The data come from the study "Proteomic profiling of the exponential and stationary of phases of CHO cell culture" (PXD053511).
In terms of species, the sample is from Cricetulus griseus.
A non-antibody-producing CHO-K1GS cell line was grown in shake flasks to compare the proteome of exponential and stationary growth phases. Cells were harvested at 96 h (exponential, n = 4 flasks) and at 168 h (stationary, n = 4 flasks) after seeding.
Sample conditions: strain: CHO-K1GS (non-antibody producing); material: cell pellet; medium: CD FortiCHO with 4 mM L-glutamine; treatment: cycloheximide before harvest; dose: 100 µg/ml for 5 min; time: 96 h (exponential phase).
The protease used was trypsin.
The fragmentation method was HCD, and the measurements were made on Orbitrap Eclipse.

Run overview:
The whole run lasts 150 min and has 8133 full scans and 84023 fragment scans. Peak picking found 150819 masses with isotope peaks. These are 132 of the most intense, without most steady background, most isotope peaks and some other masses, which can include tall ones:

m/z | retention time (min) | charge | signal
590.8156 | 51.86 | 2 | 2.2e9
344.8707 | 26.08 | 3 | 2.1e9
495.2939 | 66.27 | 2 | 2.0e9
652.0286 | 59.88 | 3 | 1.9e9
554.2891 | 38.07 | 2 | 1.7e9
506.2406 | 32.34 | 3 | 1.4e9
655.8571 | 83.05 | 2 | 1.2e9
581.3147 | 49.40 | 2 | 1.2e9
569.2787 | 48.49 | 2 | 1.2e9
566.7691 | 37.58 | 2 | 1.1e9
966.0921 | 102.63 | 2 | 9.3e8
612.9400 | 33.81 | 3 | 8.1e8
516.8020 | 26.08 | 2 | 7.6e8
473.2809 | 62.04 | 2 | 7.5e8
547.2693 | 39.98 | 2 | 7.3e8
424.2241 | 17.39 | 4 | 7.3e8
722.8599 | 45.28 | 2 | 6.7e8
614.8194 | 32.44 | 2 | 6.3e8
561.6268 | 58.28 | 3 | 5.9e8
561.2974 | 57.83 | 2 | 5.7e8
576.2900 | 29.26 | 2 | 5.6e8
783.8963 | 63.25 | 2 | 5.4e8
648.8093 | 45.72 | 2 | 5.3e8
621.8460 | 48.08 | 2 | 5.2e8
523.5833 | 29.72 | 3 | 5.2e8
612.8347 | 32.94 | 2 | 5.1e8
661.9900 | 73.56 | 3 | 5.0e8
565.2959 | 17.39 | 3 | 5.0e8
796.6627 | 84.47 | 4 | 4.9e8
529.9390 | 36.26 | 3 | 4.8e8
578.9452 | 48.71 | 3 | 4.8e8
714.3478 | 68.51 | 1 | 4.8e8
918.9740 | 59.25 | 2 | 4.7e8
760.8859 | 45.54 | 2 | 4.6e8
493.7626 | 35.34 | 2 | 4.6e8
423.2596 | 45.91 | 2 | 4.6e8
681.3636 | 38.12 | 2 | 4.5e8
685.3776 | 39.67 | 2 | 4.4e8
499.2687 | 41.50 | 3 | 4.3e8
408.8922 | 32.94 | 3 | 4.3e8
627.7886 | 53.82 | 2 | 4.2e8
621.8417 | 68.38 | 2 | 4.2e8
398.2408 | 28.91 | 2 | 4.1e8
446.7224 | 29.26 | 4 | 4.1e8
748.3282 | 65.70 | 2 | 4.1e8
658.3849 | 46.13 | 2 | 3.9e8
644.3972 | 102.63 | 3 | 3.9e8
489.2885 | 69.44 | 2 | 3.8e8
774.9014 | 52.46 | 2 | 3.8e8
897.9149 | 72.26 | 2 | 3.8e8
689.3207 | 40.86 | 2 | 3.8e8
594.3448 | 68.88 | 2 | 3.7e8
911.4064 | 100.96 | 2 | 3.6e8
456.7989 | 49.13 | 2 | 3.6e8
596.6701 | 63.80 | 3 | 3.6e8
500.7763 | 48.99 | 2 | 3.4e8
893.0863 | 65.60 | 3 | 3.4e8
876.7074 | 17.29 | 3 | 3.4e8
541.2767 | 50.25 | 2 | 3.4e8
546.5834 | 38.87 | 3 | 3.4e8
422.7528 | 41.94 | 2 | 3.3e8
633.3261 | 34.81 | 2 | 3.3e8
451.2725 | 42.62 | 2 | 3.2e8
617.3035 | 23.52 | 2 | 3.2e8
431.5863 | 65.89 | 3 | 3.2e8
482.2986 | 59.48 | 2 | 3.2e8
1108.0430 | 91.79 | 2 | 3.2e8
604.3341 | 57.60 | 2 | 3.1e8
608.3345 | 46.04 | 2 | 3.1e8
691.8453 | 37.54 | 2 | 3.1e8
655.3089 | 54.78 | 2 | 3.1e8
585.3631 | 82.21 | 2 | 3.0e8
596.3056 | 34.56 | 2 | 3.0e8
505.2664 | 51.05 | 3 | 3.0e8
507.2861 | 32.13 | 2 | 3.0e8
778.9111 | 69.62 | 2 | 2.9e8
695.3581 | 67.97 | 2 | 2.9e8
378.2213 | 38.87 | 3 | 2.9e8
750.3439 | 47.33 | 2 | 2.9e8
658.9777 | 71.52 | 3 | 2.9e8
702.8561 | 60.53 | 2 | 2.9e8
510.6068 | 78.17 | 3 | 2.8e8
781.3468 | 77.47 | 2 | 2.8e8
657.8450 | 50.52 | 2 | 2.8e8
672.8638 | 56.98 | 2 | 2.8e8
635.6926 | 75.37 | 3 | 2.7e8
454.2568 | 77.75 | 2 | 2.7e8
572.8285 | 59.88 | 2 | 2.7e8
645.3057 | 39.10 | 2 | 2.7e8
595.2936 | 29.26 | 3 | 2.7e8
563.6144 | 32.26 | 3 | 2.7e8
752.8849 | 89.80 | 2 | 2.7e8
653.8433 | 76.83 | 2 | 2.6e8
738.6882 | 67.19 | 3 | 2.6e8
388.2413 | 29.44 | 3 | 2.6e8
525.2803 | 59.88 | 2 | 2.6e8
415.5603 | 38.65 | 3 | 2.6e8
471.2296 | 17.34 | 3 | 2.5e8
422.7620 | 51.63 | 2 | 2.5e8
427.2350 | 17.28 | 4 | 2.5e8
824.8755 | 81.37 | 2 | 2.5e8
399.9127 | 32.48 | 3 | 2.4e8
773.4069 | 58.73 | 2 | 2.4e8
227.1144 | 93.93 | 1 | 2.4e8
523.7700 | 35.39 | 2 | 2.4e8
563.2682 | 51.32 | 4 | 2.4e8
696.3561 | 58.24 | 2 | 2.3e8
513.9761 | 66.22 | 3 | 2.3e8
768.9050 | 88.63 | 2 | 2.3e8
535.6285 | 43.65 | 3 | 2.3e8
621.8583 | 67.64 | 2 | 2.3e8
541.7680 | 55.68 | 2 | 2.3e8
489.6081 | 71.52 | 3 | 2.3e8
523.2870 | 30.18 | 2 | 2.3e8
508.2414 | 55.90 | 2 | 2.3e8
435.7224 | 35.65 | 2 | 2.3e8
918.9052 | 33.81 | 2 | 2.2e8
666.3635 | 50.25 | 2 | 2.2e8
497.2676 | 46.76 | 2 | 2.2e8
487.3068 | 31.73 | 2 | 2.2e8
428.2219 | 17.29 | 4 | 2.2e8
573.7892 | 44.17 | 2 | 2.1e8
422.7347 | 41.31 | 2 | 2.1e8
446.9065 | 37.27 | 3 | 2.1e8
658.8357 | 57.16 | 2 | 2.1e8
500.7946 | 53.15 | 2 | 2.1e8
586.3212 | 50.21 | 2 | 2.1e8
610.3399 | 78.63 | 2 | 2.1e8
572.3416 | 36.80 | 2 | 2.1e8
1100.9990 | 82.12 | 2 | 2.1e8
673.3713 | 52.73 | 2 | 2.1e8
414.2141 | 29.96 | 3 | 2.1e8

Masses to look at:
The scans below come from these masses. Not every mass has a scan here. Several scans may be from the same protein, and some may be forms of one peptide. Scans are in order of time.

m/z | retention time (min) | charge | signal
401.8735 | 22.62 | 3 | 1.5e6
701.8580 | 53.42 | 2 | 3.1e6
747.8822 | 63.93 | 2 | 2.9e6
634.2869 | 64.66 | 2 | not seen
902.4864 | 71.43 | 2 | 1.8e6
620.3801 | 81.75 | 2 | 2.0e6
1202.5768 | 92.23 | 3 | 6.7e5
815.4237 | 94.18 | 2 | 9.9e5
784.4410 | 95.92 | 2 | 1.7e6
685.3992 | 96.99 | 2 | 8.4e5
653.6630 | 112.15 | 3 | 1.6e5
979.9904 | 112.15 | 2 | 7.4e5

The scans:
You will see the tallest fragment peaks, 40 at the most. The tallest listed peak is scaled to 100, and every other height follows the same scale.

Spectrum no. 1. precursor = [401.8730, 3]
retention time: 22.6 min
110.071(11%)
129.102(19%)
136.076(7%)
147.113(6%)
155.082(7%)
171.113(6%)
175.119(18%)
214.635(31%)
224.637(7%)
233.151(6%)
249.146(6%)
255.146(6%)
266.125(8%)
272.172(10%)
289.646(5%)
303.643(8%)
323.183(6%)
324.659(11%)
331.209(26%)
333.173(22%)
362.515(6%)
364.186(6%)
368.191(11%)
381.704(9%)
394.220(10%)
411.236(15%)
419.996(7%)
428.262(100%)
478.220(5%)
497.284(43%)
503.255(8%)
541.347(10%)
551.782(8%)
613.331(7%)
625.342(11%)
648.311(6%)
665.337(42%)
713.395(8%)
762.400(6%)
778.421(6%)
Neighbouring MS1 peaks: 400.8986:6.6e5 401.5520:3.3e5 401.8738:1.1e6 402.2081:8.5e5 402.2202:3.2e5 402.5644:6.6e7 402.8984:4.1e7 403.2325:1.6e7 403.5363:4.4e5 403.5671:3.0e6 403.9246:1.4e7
What each peak is:
- imm. H, 110.071
- a2, 171.113
- y1, 175.119
- y4++, 249.146
- y2-NH3, 255.146
- y2, 272.172
- y9+++, 368.191
- y6++, 381.704
- internal PGWH, 478.220
- y4, 497.284
- y8++, 503.255
- y9++, 551.782
- y5, 625.342
- y6, 762.400
Best match: TPGWHQPQPR
Estimated confidence: 0.99
Competing matches: -
Protein: Membrane-associated tyrosine- and threonine-specific cdc2-inhibitory kinase (Pkmyt1, G3IFB6)
Probably mixed in: KGHAVGDIPGVR (3+, m/z 402.56): b3 323.183, y3 331.209, b4 394.220, y4 428.262, y5 541.347, b7 665.337, y7 713.395, b8 778.421

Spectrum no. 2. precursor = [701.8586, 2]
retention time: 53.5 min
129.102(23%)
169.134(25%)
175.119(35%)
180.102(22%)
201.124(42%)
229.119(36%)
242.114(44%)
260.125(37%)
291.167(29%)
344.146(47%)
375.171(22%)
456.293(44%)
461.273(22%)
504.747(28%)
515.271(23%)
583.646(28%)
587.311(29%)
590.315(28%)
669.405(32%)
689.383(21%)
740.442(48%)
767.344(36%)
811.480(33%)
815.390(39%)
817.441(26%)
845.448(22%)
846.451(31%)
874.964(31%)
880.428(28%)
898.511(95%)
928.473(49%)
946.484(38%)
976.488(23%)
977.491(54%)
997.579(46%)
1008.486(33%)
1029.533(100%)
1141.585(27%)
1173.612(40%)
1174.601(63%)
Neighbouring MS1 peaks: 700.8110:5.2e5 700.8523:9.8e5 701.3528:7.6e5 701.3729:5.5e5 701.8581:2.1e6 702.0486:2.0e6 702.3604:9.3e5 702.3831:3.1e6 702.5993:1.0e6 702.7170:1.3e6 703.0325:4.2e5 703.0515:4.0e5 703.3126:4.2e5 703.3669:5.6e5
What each peak is:
- y1-H2O, 129.102
- a2, 201.124
- b2, 229.119
- y3, 291.167
- b3, 344.146
- y5, 461.273
- y6, 590.315
- y7, 689.383
- y8, 817.441
- y9-H2O, 928.473
- y9, 946.484
- y11, 1174.601
Best match: VEDLEQVEGISGK
Estimated confidence: 0.99
Competing matches: -
Protein: Kinesin-like protein (I79_018372, G3I4J2)

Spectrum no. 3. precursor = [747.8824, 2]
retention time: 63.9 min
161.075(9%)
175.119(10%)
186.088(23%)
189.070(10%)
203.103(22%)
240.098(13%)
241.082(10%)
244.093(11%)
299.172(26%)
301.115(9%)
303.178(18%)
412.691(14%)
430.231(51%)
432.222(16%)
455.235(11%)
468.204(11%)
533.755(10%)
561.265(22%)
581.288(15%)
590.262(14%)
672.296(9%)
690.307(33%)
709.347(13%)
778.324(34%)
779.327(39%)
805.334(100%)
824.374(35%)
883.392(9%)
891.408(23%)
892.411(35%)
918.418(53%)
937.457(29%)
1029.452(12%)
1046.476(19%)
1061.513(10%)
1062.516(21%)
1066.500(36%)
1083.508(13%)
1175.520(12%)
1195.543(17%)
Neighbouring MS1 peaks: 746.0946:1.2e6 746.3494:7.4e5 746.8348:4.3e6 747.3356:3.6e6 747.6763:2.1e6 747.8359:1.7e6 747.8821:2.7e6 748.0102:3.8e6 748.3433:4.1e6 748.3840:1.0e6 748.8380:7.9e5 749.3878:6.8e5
What each peak is:
- b2, 186.088
- y2, 203.103
- b3, 299.172
- y9, 883.392
- y11, 1083.508
Best match: ANLLSLAADQHSAPS
Estimated confidence: 0.90
Competing matches: -
Protein: Kinesin-like protein (I79_018372, G3I4J2)
Probably mixed in: GMDQGLLGMC[Carbamidomethyl]PGEK (2+, m/z 746.83): b2 189.070, y4 430.231, y5 590.262, y7 778.324, y8 891.408, y10 1061.513

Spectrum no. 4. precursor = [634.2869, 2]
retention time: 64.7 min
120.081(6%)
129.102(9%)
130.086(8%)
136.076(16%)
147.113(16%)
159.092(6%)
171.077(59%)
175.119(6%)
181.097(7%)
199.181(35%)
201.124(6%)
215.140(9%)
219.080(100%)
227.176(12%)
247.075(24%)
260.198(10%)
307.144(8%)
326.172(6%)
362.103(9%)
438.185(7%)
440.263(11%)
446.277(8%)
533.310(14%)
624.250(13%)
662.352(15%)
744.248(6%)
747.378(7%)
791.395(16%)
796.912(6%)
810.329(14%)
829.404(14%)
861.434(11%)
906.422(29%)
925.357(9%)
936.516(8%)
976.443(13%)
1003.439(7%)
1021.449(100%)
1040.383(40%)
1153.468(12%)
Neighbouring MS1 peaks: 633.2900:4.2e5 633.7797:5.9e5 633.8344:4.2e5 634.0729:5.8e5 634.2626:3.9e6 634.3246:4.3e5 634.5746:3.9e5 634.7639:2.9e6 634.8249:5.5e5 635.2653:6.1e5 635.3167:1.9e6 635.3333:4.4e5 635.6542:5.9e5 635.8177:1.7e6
What each peak is:
- imm. F, 120.081
- y1-H2O, 129.102
- y1-NH3, 130.086
- imm. Y, 136.076
- y1, 147.113
- y8, 976.443
Best match: YQFDAFYGEK
Estimated confidence: 0.60
Competing matches: anything else, 0.40
Protein: Kinesin-like protein (I79_018372, G3I4J2), if the peptide is right
Probably mixed in: DMDDEESWIK (2+, m/z 634.26): b2 247.075, y2 260.198, b3 362.103, y3 446.277, y4 533.310, y5 662.352, y6 791.395, y7 906.422, y8 1021.449

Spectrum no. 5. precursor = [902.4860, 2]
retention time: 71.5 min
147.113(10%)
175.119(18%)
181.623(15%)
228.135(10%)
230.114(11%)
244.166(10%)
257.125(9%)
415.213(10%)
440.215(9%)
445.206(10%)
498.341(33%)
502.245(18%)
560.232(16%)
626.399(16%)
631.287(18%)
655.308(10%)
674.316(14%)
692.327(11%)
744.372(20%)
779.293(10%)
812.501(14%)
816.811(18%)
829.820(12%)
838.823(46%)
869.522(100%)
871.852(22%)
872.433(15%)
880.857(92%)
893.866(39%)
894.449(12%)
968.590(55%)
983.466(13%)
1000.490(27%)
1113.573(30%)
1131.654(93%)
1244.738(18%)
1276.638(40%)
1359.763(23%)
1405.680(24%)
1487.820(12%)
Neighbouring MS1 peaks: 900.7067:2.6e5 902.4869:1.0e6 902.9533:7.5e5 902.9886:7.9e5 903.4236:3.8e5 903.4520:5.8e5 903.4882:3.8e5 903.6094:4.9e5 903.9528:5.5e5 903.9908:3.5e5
What each peak is:
- y1, 175.119
- internal VQ, 228.135
- internal TQ, 230.114
- internal QQ, 257.125
- b4, 445.206
- y4, 498.341
- b5, 560.232
- y5, 626.399
- b6-H2O, 655.308
- y7, 812.501
- y8, 869.522
- y9, 968.590
- y10, 1131.654
- y11, 1244.738
- y12, 1359.763
- y13, 1487.820
Best match: STQQDIYVGSVQPILR
Estimated confidence: 0.99
Competing matches: -
Protein: Kinesin-like protein (I79_018372, G3I4J2)

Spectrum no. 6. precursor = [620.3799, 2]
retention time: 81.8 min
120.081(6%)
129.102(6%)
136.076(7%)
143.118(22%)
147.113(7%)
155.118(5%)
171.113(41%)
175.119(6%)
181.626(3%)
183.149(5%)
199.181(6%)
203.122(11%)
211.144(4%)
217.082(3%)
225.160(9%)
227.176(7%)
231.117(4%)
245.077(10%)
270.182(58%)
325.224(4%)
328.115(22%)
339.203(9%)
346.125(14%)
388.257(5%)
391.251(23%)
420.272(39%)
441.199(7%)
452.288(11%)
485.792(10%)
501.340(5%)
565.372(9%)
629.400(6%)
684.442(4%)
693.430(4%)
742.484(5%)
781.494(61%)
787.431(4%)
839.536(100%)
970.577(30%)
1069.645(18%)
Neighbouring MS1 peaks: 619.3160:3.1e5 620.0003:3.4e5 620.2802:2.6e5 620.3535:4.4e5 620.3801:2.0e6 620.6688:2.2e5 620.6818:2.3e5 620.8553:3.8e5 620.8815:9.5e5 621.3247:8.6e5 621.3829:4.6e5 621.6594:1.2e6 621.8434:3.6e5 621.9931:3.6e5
What each peak is:
- y1-H2O, 129.102
- a2, 143.118
- y1, 147.113
- b2, 171.113
- internal PL-CO, 183.149
- internal LI-CO, 199.181
- internal VM-CO, 203.122
- internal PL, 211.144
- internal LI, 227.176
- internal VM, 231.117
- b3, 270.182
- internal PLQ, 339.203
- y3, 388.257
- y7++, 420.272
- internal PLQL, 452.288
- y8++, 485.792
- y4, 501.340
- internal PLQLI, 565.372
- y5, 629.400
- internal PLQLIQ, 693.430
- y6, 742.484
- y7, 839.536
- y8, 970.577
- y9, 1069.645
Best match: AVVMPLQLIQK
Estimated confidence: 0.99
Competing matches: -
Protein: Kinesin-like protein (I79_018372, G3I4J2)

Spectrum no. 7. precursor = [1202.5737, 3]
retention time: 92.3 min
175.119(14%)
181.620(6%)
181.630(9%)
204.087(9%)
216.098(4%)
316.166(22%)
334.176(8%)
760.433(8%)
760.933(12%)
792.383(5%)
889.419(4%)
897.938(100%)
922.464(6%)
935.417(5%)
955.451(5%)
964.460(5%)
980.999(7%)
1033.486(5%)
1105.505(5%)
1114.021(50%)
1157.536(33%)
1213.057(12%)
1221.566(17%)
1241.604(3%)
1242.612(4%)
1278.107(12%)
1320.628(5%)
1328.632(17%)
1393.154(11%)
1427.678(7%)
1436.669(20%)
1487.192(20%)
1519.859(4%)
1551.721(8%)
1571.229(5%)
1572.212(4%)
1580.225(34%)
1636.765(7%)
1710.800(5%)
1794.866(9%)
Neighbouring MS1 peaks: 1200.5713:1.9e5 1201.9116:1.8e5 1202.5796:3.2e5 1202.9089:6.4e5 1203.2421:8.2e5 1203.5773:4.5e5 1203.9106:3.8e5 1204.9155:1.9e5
What each peak is:
- y1, 175.119
- internal QS, 216.098
- b3-H2O, 316.166
- b3, 334.176
- y12++, 792.383
- y14-NH3++, 889.419
- y14++, 897.938
- y15++, 955.451
- b10-H2O, 1033.486
- y18-NH3++, 1105.505
- y18++, 1114.021
- y19++, 1157.536
- y20-NH3++, 1213.057
- y20++, 1221.566
- y21++, 1278.107
- y22++, 1328.632
- y23++, 1393.154
- y11, 1427.678
- y24++, 1436.669
- y25++, 1487.192
- y26++, 1551.721
- y27-H2O++, 1571.229
- y27++, 1580.225
- y28++, 1636.765
- y14, 1794.866
Best match: VSFLGETSETLQSPGYDPNRPESFFQQNFQR
Estimated confidence: 0.99
Competing matches: -
Protein: Membrane-associated tyrosine- and threonine-specific cdc2-inhibitory kinase (Pkmyt1, G3IFB6)

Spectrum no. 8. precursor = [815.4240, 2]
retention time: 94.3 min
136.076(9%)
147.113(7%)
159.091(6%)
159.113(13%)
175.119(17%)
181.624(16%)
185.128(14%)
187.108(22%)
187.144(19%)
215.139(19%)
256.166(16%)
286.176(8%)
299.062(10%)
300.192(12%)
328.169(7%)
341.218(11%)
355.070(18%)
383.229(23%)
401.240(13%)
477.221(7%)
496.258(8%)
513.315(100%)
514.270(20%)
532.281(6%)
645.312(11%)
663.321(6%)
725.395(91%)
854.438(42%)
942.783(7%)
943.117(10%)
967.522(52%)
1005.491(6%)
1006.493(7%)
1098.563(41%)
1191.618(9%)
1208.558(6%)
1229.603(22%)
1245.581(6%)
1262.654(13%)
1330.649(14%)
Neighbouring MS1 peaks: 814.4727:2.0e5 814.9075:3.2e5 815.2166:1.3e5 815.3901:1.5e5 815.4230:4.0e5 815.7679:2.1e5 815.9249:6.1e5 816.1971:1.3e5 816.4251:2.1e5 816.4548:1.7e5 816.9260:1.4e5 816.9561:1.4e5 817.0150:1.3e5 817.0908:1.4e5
What each peak is:
- a2, 159.113
- y1, 175.119
- b2, 187.108
- internal LT-CO, 187.144
- internal LT, 215.139
- b3, 300.192
- b4-H2O, 383.229
- b4, 401.240
- internal LTMM, 477.221
- y4, 513.315
- b5-H2O, 514.270
- b5, 532.281
- b6-H2O, 645.312
- b6, 663.321
- y6, 725.395
- y7, 854.438
- y8, 967.522
- y9, 1098.563
- y10, 1229.603
- y11, 1330.649
Best match: SVLTMMLEPDPQLR
Estimated confidence: 0.99
Competing matches: -
Protein: Membrane-associated tyrosine- and threonine-specific cdc2-inhibitory kinase (Pkmyt1, G3IFB6)

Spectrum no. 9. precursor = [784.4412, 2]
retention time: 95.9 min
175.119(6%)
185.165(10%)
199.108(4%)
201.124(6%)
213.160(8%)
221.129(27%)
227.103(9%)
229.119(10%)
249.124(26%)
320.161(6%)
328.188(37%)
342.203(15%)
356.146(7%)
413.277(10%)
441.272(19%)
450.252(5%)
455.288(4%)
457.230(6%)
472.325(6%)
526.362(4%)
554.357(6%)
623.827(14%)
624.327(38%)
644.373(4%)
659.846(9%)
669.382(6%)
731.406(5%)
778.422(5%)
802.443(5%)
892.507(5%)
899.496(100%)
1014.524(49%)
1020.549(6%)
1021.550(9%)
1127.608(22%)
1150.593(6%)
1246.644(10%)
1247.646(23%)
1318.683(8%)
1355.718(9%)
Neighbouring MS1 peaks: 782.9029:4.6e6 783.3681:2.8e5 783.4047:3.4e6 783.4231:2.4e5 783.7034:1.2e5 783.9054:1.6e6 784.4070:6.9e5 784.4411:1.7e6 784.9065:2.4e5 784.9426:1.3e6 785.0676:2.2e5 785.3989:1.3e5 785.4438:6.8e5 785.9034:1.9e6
What each peak is:
- y1, 175.119
- a2, 185.165
- internal LD-CO, 201.124
- b2, 213.160
- internal LD, 229.119
- b3, 328.188
- internal LDL, 342.203
- a4, 413.277
- b4, 441.272
- y9++, 450.252
- internal LDLL, 455.288
- internal DLLD, 457.230
- y4, 472.325
- a5, 526.362
- b5, 554.357
- y6, 644.373
- b6, 669.382
- y7, 731.406
- y8, 802.443
- y9, 899.496
- y10, 1014.524
- y11, 1127.608
- y13, 1355.718
Best match: VLDLLDPASGDLAIR
Estimated confidence: 0.99
Competing matches: -
Protein: Kinesin-like protein (I79_018372, G3I4J2)

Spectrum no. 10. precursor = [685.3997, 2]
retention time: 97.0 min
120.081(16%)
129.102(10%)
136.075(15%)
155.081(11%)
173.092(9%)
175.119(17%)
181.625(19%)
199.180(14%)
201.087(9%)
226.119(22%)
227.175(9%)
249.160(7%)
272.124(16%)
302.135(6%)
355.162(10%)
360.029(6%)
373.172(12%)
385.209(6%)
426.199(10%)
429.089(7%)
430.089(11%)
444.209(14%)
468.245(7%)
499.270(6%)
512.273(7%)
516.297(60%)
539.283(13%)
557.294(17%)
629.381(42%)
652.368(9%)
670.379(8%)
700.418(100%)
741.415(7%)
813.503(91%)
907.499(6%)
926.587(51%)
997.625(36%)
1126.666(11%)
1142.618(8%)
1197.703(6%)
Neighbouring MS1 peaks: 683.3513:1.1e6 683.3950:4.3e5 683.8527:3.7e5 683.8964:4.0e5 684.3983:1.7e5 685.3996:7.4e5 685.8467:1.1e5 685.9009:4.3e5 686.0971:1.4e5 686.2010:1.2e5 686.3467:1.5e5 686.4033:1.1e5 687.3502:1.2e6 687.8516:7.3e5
What each peak is:
- b2-H2O, 155.081
- b2, 173.092
- y1, 175.119
- internal LL-CO, 199.180
- internal AE, 201.087
- b3-H2O, 226.119
- internal LL, 227.175
- internal AEA, 272.124
- internal TAE, 302.135
- b4-H2O, 355.162
- b4, 373.172
- internal AEAL, 385.209
- b5-H2O, 426.199
- b5, 444.209
- y4-NH3, 499.270
- y4, 516.297
- b6-H2O, 539.283
- b6, 557.294
- y5, 629.381
- b7-H2O, 652.368
- b7, 670.379
- y6, 700.418
- b8, 741.415
- y7, 813.503
- y8, 926.587
- y9, 997.625
- y10, 1126.666
- y11, 1197.703
Best match: ATAEALLALPMLR
Estimated confidence: 0.99
Competing matches: -
Protein: Membrane-associated tyrosine- and threonine-specific cdc2-inhibitory kinase (Pkmyt1, G3IFB6)

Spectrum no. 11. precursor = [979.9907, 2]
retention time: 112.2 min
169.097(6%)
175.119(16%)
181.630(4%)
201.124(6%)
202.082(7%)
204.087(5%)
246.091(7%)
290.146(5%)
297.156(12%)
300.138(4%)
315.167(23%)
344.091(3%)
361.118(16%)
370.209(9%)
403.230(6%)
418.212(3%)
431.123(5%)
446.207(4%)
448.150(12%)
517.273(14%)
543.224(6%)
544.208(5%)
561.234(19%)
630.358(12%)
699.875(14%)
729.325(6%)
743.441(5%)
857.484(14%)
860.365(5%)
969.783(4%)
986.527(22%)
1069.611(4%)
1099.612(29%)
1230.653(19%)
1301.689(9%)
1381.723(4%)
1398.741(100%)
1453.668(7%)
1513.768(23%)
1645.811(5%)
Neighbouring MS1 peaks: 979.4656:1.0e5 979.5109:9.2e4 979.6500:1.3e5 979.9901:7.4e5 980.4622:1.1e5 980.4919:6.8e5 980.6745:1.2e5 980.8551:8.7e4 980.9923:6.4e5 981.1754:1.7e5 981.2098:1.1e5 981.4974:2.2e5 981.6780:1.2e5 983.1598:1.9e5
What each peak is:
- internal PA, 169.097
- y1, 175.119
- b2, 201.124
- internal SN, 202.082
- internal NM, 246.091
- y2, 290.146
- b3-H2O, 297.156
- internal PAM, 300.138
- b3, 315.167
- internal NMD, 361.118
- y3, 403.230
- a4, 418.212
- b4, 446.207
- internal SNMD, 448.150
- y4, 517.273
- b5-H2O, 543.224
- b5-NH3, 544.208
- b5, 561.234
- y5, 630.358
- y12++, 699.875
- b7, 729.325
- y6, 743.441
- y7, 857.484
- b8, 860.365
- y8, 986.527
- y9, 1099.612
- y10, 1230.653
- y11, 1301.689
- y12-NH3, 1381.723
- y12, 1398.741
- y13, 1513.768
Best match: LSNMDPAMLENLLNLDR
Estimated confidence: 0.99
Competing matches: -
Protein: Kinesin-like protein (I79_018372, G3I4J2)

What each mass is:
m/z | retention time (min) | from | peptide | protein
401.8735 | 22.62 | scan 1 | TPGWHQPQPR | Pkmyt1
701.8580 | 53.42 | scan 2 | VEDLEQVEGISGK | Kinesin-like protein (G3I4J2)
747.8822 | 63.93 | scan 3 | ANLLSLAADQHSAPS | Kinesin-like protein (G3I4J2)
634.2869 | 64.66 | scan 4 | YQFDAFYGEK (uncertain) | Kinesin-like protein (G3I4J2), if the peptide is right
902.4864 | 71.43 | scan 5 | STQQDIYVGSVQPILR | Kinesin-like protein (G3I4J2)
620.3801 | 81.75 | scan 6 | AVVMPLQLIQK | Kinesin-like protein (G3I4J2)
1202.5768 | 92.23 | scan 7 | VSFLGETSETLQSPGYDPNRPESFFQQNFQR | Pkmyt1
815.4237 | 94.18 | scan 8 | SVLTMMLEPDPQLR | Pkmyt1
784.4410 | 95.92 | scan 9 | VLDLLDPASGDLAIR | Kinesin-like protein (G3I4J2)
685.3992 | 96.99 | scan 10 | ATAEALLALPMLR | Pkmyt1
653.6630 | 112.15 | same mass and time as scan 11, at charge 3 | LSNMDPAMLENLLNLDR | Kinesin-like protein (G3I4J2)
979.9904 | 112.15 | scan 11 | LSNMDPAMLENLLNLDR | Kinesin-like protein (G3I4J2)

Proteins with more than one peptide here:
- Scans 1, 7, 8 and 10: 4 peptides of Membrane-associated tyrosine- and threonine-specific cdc2-inhibitory kinase (Pkmyt1, G3IFB6). These scans cover residues 62-71, 73-103 and 325-351 of its 490 residues.
- Scans 2, 3, 5, 6, 9 and 11: 6 peptides of Kinesin-like protein (I79_018372, G3I4J2). These scans cover residues 93-108, 179-193, 427-443, 524-534, 622-634 and 642-656 of its 656 residues. Scan 4 may belong here too.